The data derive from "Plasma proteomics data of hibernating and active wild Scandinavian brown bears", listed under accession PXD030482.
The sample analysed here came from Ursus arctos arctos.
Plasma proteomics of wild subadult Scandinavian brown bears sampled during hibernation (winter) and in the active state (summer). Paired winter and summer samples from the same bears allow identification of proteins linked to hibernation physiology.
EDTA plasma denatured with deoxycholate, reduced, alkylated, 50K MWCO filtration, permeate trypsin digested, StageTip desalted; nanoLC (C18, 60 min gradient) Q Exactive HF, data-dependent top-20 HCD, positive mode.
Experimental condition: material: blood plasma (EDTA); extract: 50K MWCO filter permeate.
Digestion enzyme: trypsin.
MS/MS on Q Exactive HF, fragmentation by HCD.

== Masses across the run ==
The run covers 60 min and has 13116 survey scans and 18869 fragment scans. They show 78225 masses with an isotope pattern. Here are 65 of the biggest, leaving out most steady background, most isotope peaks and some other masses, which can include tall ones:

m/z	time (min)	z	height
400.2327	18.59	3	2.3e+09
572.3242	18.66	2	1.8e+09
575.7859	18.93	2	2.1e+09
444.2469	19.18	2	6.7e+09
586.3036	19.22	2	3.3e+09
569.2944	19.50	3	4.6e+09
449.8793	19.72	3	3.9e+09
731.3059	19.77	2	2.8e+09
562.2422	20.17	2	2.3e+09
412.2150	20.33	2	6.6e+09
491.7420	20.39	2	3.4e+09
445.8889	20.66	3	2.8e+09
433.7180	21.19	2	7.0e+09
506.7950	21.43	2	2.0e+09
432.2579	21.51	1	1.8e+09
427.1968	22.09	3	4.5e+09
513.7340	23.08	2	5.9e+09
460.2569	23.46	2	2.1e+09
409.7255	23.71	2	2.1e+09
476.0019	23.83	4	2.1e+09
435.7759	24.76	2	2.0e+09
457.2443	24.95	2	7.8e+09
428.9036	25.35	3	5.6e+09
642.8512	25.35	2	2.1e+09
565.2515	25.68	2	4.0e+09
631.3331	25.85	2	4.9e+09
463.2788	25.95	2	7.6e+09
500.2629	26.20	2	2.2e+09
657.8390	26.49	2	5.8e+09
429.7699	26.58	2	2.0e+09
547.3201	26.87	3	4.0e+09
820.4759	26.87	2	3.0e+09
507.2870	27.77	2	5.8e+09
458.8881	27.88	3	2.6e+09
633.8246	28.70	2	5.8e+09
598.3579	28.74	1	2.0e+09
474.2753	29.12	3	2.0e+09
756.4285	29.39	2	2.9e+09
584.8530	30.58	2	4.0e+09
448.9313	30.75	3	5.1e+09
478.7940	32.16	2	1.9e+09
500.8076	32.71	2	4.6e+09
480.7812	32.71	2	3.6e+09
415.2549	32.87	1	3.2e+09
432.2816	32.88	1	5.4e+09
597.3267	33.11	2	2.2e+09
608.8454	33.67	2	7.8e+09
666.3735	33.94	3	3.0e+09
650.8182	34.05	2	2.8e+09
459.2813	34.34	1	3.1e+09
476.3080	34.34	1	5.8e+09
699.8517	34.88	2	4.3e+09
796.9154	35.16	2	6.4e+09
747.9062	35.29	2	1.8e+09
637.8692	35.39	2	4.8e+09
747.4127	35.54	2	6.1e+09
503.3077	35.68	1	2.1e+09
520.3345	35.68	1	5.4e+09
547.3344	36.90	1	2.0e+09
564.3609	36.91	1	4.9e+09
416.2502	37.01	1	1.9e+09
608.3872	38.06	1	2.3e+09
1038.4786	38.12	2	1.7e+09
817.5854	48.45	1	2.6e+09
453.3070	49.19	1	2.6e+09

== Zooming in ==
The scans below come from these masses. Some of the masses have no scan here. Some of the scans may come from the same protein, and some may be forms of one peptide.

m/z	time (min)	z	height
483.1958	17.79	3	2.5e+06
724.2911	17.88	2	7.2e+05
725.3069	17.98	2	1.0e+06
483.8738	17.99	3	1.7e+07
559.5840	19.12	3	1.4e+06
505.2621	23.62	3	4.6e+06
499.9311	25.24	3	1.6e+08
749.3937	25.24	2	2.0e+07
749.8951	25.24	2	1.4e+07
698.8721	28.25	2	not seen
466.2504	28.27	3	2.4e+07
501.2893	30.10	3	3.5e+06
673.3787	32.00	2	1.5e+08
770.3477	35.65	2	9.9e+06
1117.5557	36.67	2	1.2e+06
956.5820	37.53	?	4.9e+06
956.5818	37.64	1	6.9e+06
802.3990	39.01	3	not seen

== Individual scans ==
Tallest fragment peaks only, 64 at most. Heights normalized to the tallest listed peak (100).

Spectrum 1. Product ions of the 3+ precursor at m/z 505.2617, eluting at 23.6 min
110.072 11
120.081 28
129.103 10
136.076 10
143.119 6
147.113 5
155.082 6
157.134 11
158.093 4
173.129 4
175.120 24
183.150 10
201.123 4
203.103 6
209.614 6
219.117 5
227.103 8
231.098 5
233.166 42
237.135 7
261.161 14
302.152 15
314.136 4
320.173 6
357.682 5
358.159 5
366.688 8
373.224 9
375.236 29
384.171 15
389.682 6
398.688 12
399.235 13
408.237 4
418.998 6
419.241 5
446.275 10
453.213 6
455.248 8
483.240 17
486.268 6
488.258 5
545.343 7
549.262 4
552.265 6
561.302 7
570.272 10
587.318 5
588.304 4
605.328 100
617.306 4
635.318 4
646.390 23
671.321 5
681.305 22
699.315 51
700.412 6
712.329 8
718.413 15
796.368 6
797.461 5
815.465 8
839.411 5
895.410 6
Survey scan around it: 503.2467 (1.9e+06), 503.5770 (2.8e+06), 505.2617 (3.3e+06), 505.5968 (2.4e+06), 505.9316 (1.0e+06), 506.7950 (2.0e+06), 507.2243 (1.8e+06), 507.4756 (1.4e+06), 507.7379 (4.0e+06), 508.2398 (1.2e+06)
Shortlist:
1. M(+15.99)VHVSEPLTETVR (98%)
Peak annotations: {"110.072": "H immonium", "158.093": "y1-NH3", "173.129": "internal-TV-CO", "175.120": "y1", "201.123": "internal-TV", "203.103": "internal-TE-CO", "219.117": "a2", "227.103": "internal-EP", "231.098": "internal-TE", "237.135": "internal-VH", "314.136": "internal-SEP", "320.173": "b3-CH4SO", "375.236": "y3", "384.171": "b3", "389.682": "b7-H2O^2", "398.688": "b7^2", "399.235": "y7-H2O^2", "408.237": "y7^2", "419.241": "b4-CH4SO", "453.213": "internal-HVSE", "455.248": "a4", "483.240": "b4", "486.268": "y4-H2O", "552.265": "b5-H2O", "570.272": "b5", "587.318": "y5-H2O", "588.304": "y5-NH3", "605.328": "y5", "635.318": "b6-CH4SO", "671.321": "a6", "681.305": "b6-H2O", "699.315": "b6", "718.413": "y6", "796.368": "b7", "797.461": "y7-H2O", "815.465": "y7"}

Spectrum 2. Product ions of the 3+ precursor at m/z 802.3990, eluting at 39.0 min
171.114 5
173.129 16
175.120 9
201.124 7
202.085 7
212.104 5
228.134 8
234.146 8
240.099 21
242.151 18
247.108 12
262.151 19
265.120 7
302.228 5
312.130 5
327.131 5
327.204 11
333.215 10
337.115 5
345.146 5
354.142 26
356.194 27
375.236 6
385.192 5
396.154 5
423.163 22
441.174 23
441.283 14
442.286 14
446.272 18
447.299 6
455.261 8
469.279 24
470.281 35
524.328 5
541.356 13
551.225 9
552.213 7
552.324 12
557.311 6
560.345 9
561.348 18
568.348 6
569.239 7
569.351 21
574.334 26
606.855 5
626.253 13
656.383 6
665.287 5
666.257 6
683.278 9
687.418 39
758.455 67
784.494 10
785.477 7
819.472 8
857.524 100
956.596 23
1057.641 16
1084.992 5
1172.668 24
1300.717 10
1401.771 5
Shortlist:
1. (-17.03)-QQNSQGGFSSTQDTVVALQALSR (99%)
Peak annotations: {"171.114": "internal-VA", "173.129": "internal-TV-CO", "175.120": "y1", "201.124": "internal-TV", "202.085": "internal-NS", "212.104": "a2", "240.099": "b2", "242.151": "internal-LQ", "262.151": "y2", "337.115": "b3-NH3", "354.142": "b3", "375.236": "y3", "423.163": "b4-H2O", "441.174": "b4", "446.272": "y4", "551.225": "b5-H2O", "552.213": "b5-NH3", "557.311": "y5-NH3", "569.239": "b5", "574.334": "y5", "626.253": "b6", "666.257": "b7-NH3", "683.278": "b7", "687.418": "y6", "758.455": "y7", "857.524": "y8", "956.596": "y9", "1057.641": "y10", "1172.668": "y11", "1300.717": "y12", "1401.771": "y13"}

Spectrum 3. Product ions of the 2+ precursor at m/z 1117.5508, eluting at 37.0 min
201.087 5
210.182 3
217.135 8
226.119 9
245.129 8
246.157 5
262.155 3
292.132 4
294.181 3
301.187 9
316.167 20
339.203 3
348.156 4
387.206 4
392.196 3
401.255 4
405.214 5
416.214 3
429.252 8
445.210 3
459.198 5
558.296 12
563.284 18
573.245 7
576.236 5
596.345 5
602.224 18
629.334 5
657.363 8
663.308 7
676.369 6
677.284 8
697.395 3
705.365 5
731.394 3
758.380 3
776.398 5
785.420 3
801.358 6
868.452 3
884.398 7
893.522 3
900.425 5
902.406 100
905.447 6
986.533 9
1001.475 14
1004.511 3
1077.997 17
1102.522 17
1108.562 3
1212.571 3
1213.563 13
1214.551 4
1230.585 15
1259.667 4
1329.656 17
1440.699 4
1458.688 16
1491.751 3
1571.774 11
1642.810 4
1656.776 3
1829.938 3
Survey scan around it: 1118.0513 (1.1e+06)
Shortlist:
1. AEFPFALEVQTVPQTC(+57.02)DGPK (99%)
Peak annotations: {"201.087": "b2", "217.135": "internal-FP-CO", "226.119": "internal-PQ", "245.129": "internal-FP", "301.187": "y3", "316.167": "internal-PFA", "348.156": "b3", "392.196": "internal-FPF", "416.214": "y4", "429.252": "internal-PFAL", "445.210": "b4", "558.296": "internal-PFALE", "602.224": "internal-PQTC(+57.02)D", "657.363": "internal-PFALEV", "663.308": "b6", "677.284": "y6", "758.380": "b7-H2O", "776.398": "b7", "884.398": "y8-H2O", "902.406": "y8", "905.447": "b8", "1001.475": "y9", "1004.511": "b9", "1102.522": "y10", "1212.571": "y11-H2O", "1213.563": "y11-NH3", "1230.585": "y11", "1329.656": "y12", "1440.699": "y13-H2O", "1458.688": "y13", "1571.774": "y14", "1642.810": "y15"}
Likely interfering peptide: QYLPQLTMTTAPNVLPGDFK [z=2] - b2 292.132, y2 294.181, b3 405.214, y5 563.284, y6 676.369, y9 986.533, y12 1259.667, y14 1491.751

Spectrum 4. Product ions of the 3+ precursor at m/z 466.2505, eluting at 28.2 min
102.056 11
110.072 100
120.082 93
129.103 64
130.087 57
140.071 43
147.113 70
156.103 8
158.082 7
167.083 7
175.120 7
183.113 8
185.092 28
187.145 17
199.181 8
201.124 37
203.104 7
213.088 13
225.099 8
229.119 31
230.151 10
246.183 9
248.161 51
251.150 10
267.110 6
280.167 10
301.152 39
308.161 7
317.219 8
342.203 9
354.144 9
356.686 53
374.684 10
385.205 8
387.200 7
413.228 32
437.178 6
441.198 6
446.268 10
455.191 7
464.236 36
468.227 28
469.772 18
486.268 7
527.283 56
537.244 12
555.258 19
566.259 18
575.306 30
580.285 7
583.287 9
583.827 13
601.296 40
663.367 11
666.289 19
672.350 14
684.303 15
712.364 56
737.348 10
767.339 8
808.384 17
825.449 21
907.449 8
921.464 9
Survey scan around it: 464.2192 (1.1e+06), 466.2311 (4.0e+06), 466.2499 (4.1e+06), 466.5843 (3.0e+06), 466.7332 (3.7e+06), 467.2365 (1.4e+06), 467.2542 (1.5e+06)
Shortlist:
1. ETLDLLHEEAVK (99%)
Peak annotations: {"102.056": "a1", "110.072": "H immonium", "129.103": "y1-H2O", "130.087": "y1-NH3", "147.113": "y1", "201.124": "internal-LD-CO", "203.104": "a2", "213.088": "b2-H2O", "229.119": "internal-LD", "246.183": "y2", "251.150": "internal-LH", "267.110": "internal-HE", "317.219": "y3", "342.203": "internal-LDL", "356.686": "y6^2", "413.228": "y7^2", "441.198": "b4-H2O", "469.772": "y8^2", "527.283": "y9^2", "575.306": "y5", "583.827": "y10^2", "712.364": "y6", "825.449": "y7"}

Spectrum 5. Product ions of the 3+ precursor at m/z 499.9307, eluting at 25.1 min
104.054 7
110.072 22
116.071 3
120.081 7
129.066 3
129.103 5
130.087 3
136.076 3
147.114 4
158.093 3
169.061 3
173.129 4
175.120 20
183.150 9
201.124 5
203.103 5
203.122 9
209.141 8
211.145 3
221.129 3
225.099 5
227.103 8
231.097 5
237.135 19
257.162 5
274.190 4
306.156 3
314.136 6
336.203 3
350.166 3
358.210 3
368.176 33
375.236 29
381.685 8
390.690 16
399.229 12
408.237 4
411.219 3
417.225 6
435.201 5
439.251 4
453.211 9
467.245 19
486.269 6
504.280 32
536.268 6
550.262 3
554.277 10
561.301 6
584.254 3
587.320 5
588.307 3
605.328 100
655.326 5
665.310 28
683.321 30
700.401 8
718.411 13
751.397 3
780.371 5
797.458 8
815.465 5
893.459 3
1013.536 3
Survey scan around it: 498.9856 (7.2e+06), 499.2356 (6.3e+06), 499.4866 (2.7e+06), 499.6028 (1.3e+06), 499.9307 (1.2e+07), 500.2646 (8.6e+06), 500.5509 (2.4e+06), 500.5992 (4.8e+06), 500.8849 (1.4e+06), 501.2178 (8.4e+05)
Against scan 1, this peptide measures about 15.99 Da lighter. The peaks in common include scan 1's y1, y3, y5, y6, y7 and y7^2. Moved by the same mass: scan 1's b3 to 368.176, b4 to 467.245, b5 to 554.277, b6 to 683.321, b7 to 780.371.
Shortlist:
1. MVHVSEPLTETVR (99%)
Peak annotations: {"104.054": "M immonium", "110.072": "H immonium", "158.093": "y1-NH3", "173.129": "internal-TV-CO", "175.120": "y1", "183.150": "internal-PL-CO", "201.124": "internal-TV", "203.103": "internal-TE-CO", "203.122": "a2", "209.141": "internal-VH-CO", "211.145": "internal-PL", "227.103": "internal-EP", "231.097": "internal-TE", "237.135": "internal-VH", "257.162": "y2-NH3", "274.190": "y2", "314.136": "internal-SEP", "336.203": "internal-VHV", "350.166": "b3-H2O", "358.210": "y3-NH3", "368.176": "b3", "375.236": "y3", "381.685": "b7-H2O^2", "390.690": "b7^2", "399.229": "y7-H2O^2", "408.237": "y7^2", "439.251": "a4", "453.211": "internal-HVSE", "467.245": "b4", "486.269": "y4-H2O", "504.280": "y4", "536.268": "b5-H2O", "554.277": "b5", "587.320": "y5-H2O", "588.307": "y5-NH3", "605.328": "y5", "655.326": "a6", "665.310": "b6-H2O", "683.321": "b6", "700.401": "y6-H2O", "718.411": "y6", "780.371": "b7", "797.458": "y7-H2O", "815.465": "y7", "893.459": "b8", "1013.536": "y9-H2O"}

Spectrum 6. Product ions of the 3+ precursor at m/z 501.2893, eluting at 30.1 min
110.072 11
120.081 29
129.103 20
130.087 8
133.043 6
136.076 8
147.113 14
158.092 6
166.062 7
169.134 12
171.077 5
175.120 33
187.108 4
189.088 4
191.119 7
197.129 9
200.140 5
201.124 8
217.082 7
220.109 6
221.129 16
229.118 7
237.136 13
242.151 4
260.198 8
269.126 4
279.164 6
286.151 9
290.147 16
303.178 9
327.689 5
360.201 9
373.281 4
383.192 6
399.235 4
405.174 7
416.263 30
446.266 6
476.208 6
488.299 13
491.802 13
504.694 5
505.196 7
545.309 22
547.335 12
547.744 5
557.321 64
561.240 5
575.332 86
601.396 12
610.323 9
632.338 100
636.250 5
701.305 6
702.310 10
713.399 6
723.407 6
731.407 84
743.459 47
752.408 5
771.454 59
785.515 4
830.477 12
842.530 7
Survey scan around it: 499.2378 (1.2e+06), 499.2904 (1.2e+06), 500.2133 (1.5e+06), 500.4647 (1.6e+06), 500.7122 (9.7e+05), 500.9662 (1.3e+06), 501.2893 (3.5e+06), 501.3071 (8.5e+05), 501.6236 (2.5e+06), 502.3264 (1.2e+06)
Shortlist:
1. RLFASPVVSELQR (99%)
Peak annotations: {"120.081": "F immonium", "158.092": "y1-NH3", "169.134": "internal-PV-CO", "175.120": "y1", "187.108": "internal-VS", "189.088": "internal-SE-CO", "197.129": "internal-PV", "217.082": "internal-SE", "242.151": "internal-LQ", "279.164": "b5-H2O^2", "286.151": "y2-NH3", "303.178": "y2", "327.689": "b6-H2O^2", "399.235": "y3-NH3", "416.263": "y3", "488.299": "b4", "545.309": "y4", "547.335": "a5", "557.321": "b5-H2O", "575.332": "b5", "632.338": "y5", "713.399": "y6-H2O", "731.407": "y6", "743.459": "a7", "771.454": "b7", "830.477": "y7"}

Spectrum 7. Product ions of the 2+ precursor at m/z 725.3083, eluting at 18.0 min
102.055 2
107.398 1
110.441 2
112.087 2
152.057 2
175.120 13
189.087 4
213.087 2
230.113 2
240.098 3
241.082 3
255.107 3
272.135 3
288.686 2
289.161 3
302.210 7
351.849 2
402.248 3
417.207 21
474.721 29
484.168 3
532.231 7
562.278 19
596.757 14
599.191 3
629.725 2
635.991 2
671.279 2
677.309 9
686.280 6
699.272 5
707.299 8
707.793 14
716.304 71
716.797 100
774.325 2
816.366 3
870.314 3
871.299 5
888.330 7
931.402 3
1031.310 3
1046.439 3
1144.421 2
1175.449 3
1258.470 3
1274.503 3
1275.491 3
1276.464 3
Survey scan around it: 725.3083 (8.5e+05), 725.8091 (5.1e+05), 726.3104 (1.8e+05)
Shortlist:
1. QEEDDRDC(+57.02)INR (99%)
Peak annotations: {"102.055": "E immonium", "112.087": "R-NH3 immonium", "175.120": "y1", "230.113": "a2", "240.098": "b2-H2O", "241.082": "b2-NH3", "272.135": "y2-NH3", "289.161": "y2", "402.248": "y3", "417.207": "y6^2", "474.721": "y7^2", "484.168": "b4-H2O", "532.231": "y8^2", "562.278": "y4", "596.757": "y9^2", "599.191": "b5-H2O", "677.309": "y5", "716.304": "prec-H2O^2", "716.797": "prec-NH3^2", "870.314": "b7-H2O", "871.299": "b7-NH3", "888.330": "b7", "931.402": "y7-NH3", "1046.439": "y8-NH3", "1144.421": "b9-NH3", "1258.470": "b10-NH3", "1275.491": "b10"}

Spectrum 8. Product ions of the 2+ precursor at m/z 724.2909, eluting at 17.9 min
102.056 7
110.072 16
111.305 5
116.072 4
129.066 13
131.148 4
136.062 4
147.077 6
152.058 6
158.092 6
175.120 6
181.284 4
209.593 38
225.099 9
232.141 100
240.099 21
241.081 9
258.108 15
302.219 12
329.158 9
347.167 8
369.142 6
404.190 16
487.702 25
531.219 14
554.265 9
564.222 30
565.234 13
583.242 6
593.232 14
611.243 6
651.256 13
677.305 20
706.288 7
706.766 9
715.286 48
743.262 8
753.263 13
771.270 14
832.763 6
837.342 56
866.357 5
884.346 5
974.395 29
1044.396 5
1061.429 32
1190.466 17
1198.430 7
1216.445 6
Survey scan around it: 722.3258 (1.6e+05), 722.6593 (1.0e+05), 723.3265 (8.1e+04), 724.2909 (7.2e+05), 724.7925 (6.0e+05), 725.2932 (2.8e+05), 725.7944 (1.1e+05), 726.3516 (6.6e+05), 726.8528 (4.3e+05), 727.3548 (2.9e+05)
Shortlist:
1. EQESHC(+57.02)IC(+57.02)GN(+0.98)GR (99%)
Peak annotations: {"102.056": "a1", "110.072": "H immonium", "158.092": "y1-NH3", "175.120": "y1", "225.099": "internal-SH", "232.141": "y2", "240.099": "b2-H2O", "241.081": "b2-NH3", "258.108": "b2", "329.158": "y3-H2O", "347.167": "y3", "369.142": "b3-H2O", "404.190": "y4", "487.702": "y8^2", "531.219": "y9^2", "564.222": "y5", "593.232": "b5-H2O", "611.243": "b5", "651.256": "y11-NH3^2", "677.305": "y6", "715.286": "prec-H2O^2", "753.263": "b6-H2O", "771.270": "b6", "837.342": "y7", "866.357": "b7-H2O", "974.395": "y8", "1044.396": "b8", "1061.429": "y9", "1190.466": "y10", "1198.430": "b10-H2O", "1216.445": "b10"}

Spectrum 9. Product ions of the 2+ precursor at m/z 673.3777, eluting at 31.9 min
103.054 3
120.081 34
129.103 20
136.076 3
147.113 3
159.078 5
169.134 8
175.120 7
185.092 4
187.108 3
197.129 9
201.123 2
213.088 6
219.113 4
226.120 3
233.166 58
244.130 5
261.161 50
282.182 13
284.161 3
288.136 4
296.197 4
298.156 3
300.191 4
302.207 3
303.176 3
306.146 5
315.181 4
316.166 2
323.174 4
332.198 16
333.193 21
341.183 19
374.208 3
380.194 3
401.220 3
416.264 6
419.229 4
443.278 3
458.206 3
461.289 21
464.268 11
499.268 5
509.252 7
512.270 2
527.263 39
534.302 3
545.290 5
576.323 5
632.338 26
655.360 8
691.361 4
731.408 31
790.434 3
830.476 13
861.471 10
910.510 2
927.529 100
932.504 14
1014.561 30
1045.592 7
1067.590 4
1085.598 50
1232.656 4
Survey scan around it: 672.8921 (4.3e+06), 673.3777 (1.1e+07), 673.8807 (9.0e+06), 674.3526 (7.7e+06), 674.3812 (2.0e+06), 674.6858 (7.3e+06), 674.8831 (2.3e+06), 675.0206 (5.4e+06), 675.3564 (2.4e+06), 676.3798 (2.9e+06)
Relative to scan 6, this peptide measures about 156.11 Da lighter. Shared peaks include scan 6's y1, y2, y3, y5, y6 and y7. Moved by the same mass: scan 6's b4 to 332.198 (b3 here), b5 to 419.229 (b4 here).
Shortlist:
1. LFASPVVSELQR (99%)
Peak annotations: {"120.081": "F immonium", "159.078": "internal-AS", "169.134": "internal-PV-CO", "175.120": "y1", "185.092": "internal-SP", "197.129": "internal-PV", "219.113": "internal-FA", "233.166": "a2", "261.161": "b2", "284.161": "internal-SPV", "288.136": "internal-FAS-H2O", "296.197": "internal-PVV", "303.176": "y2", "306.146": "internal-FAS", "332.198": "b3", "401.220": "b4-H2O", "416.264": "y3", "419.229": "b4", "464.268": "y8^2", "499.268": "y9-NH3^2", "512.270": "internal-PVVSE", "534.302": "y10-H2O^2", "632.338": "y5", "731.408": "y6", "830.476": "y7", "910.510": "y8-NH3", "927.529": "y8", "1014.561": "y9", "1067.590": "y10-H2O", "1085.598": "y10"}
Likely interfering peptide: VSLLAAVDEATKK [z=2] - y1 147.113, b2 187.108, b3 300.191, y6 691.361, y7 790.434, y8 861.471, y9 932.504, y10 1045.592

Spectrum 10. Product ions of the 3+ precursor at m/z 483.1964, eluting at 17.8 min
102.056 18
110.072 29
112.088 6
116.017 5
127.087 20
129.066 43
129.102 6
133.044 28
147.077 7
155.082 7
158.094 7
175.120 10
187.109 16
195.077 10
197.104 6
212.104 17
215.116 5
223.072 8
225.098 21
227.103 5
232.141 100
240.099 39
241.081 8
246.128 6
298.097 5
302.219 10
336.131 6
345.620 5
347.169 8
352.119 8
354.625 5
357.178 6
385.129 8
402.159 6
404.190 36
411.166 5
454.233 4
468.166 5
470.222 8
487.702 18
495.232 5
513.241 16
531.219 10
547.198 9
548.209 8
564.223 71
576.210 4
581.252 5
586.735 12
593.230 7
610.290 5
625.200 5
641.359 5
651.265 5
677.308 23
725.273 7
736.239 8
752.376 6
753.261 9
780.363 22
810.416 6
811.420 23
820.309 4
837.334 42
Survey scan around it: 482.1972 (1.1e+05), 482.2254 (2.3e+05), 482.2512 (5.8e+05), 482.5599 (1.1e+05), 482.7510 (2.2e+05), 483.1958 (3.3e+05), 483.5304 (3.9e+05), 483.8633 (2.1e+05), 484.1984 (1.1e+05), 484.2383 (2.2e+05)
Same neutral mass as scan 8, in a different charge state and at about the same time. Recurring here: that scan's y2, y3, y4, y5, y6, y7, y8^2 and y9^2.
Shortlist:
1. EQESHC(+57.02)IC(+57.02)GN(+0.98)GR (99%)
Peak annotations: {"102.056": "a1", "110.072": "H immonium", "112.088": "R-NH3 immonium", "133.044": "C(cam) immonium", "158.094": "y1-NH3", "175.120": "y1", "197.104": "internal-SH-CO", "215.116": "y2-NH3", "225.098": "internal-SH", "232.141": "y2", "240.099": "b2-H2O", "241.081": "b2-NH3", "298.097": "internal-HC(+57.02)", "347.169": "y3", "385.129": "internal-SHC(+57.02)", "404.190": "y4", "487.702": "y8^2", "531.219": "y9^2", "547.198": "y5-NH3", "564.223": "y5", "586.735": "y10-H2O^2", "593.230": "b5-H2O", "677.308": "y6", "753.261": "b6-H2O", "820.309": "y7-NH3", "837.334": "y7"}

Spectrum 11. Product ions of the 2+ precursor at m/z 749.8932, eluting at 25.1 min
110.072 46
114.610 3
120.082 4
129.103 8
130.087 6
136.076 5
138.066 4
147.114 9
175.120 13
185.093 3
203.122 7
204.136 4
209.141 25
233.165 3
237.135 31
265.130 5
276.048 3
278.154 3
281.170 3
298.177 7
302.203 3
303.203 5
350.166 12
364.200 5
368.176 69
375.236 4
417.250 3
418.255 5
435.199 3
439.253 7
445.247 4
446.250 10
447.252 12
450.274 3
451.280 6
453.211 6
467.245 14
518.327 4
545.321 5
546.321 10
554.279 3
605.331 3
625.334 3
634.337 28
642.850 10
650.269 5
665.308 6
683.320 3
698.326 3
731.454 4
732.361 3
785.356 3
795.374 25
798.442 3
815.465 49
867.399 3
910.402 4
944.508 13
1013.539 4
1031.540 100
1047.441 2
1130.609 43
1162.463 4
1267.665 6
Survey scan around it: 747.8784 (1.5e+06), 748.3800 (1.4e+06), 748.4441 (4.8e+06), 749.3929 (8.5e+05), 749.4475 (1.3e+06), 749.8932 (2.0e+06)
Shortlist:
1. MVHVSEPLTETVR at M+1 (99%)
Peak annotations: {"110.072": "H immonium", "175.120": "y1", "203.122": "a2", "209.141": "internal-VH-CO", "237.135": "internal-VH", "350.166": "b3-H2O", "368.176": "b3", "375.236": "y3", "439.253": "a4", "453.211": "internal-HVSE", "467.245": "b4", "554.279": "b5", "605.331": "y5", "625.334": "y11-H2O^2", "634.337": "y11^2", "665.308": "b6-H2O", "683.320": "b6", "798.442": "y7-NH3", "815.465": "y7", "944.508": "y8", "1031.540": "y9", "1130.609": "y10", "1267.665": "y11"}

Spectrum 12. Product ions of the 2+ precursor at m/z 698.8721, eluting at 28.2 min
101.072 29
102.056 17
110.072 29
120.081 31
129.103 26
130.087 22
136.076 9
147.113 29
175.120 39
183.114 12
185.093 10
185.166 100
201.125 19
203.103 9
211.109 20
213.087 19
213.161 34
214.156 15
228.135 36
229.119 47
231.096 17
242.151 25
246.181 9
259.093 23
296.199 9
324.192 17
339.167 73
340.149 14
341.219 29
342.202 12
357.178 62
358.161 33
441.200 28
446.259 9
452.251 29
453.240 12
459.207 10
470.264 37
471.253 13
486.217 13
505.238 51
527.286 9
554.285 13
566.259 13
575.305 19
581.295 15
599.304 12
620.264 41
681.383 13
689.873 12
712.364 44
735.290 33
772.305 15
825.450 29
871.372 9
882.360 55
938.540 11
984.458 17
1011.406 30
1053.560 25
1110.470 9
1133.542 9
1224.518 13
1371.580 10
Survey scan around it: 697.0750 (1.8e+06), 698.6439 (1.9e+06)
Same neutral mass as scan 4, in a different charge state and at about the same time. Recurring here: that scan's y1, y2, y5, y6, y7 and y9^2.
Shortlist:
1. ETLDLLHEEAVK (99%)
Peak annotations: {"102.056": "a1", "110.072": "H immonium", "129.103": "y1-H2O", "130.087": "y1-NH3", "147.113": "y1", "203.103": "a2", "213.087": "b2-H2O", "231.096": "b2", "246.181": "y2", "342.202": "internal-LDL", "441.200": "b4-H2O", "446.259": "y4", "459.207": "b4", "527.286": "y9^2", "554.285": "b5-H2O", "575.305": "y5", "689.873": "prec-H2O^2", "712.364": "y6", "825.450": "y7", "938.540": "y8", "1053.560": "y9", "1133.542": "b10-H2O"}

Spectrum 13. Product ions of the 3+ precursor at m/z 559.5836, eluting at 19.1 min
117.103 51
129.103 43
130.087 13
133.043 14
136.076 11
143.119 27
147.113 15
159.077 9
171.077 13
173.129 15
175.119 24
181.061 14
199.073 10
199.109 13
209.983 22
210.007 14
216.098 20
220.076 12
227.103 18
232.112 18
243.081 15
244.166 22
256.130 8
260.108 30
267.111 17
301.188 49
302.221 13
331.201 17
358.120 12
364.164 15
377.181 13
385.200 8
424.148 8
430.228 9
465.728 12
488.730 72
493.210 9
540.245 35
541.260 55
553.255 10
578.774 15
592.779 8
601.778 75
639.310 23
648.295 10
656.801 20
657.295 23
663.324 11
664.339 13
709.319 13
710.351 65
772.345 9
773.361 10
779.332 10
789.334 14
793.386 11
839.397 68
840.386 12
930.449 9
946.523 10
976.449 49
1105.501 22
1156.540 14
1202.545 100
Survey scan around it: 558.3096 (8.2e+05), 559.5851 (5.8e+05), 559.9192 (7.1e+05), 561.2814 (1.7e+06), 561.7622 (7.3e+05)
Shortlist:
1. VC(+57.02)SQPEHEAVYS(+27.99)SR (45%)
2. VC(+57.02)SQPEHEAVYSS(+27.99)R (45%)
Peak annotations (best match): {"133.043": "C(cam) immonium", "136.076": "Y immonium", "175.119": "y1", "199.109": "internal-PE-CO", "216.098": "internal-SQ", "227.103": "internal-PE", "232.112": "a2", "260.108": "b2", "267.111": "internal-EH", "364.164": "internal-PEH", "377.181": "y3", "488.730": "y8^2", "493.210": "internal-PEHE", "540.245": "y4", "553.255": "y9^2", "592.779": "y10-H2O^2", "601.778": "y10^2", "639.310": "y5", "656.801": "y11-H2O^2", "657.295": "y11-NH3^2", "709.319": "y12^2", "710.351": "y6", "789.334": "y13^2", "839.397": "y7", "976.449": "y8", "1105.501": "y9", "1202.545": "y10"}

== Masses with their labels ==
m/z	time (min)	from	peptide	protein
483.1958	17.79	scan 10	EQESHC(+57.02)IC(+57.02)GN(+0.98)GR	Alpha-2-macroglobulin (A0A384CLK6)
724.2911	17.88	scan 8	EQESHC(+57.02)IC(+57.02)GN(+0.98)GR	Alpha-2-macroglobulin (A0A384CLK6)
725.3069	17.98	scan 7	QEEDDRDC(+57.02)INR	Alpha-2-macroglobulin (A0A384CLK6)
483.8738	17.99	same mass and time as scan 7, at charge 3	QEEDDRDC(+57.02)INR	Alpha-2-macroglobulin (A0A384CLK6)
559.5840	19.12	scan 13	VC(+57.02)SQPEHEAVYS(+27.99)SR (site uncertain)	Alpha-2-macroglobulin (A0A384CLK6)
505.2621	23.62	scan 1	M(+15.99)VHVSEPLTETVR	Alpha-2-macroglobulin (A0A384CLK6)
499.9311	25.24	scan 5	MVHVSEPLTETVR	Alpha-2-macroglobulin (A0A384CLK6)
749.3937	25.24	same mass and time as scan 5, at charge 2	MVHVSEPLTETVR	Alpha-2-macroglobulin (A0A384CLK6)
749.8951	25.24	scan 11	MVHVSEPLTETVR at M+1	Alpha-2-macroglobulin (A0A384CLK6)
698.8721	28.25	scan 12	ETLDLLHEEAVK	Alpha-2-macroglobulin (A0A384CLK6)
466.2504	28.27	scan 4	ETLDLLHEEAVK	Alpha-2-macroglobulin (A0A384CLK6)
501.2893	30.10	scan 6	RLFASPVVSELQR	Alpha-2-macroglobulin (A0A384CLK6)
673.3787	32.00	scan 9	LFASPVVSELQR	Alpha-2-macroglobulin (A0A384CLK6)
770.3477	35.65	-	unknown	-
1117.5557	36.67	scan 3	AEFPFALEVQTVPQTC(+57.02)DGPK	Alpha-2-macroglobulin (A0A384CLK6)
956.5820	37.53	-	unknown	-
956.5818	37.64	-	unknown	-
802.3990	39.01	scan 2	(-17.03)-QQNSQGGFSSTQDTVVALQALSR	Alpha-2-macroglobulin (A0A384CLK6)

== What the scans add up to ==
- Scans 1, 2, 3, 4, 5, 6, 7, 8, 9, 10, 11, 12 and 13: 9 peptides of Alpha-2-macroglobulin (LOC103669158, A0A384CLK6, Ursus maritimus). These scans cover residues 662-672, 715-741, 748-760, 868-879, 1191-1202, 1267-1289 and 1363-1382 of its 1500 residues.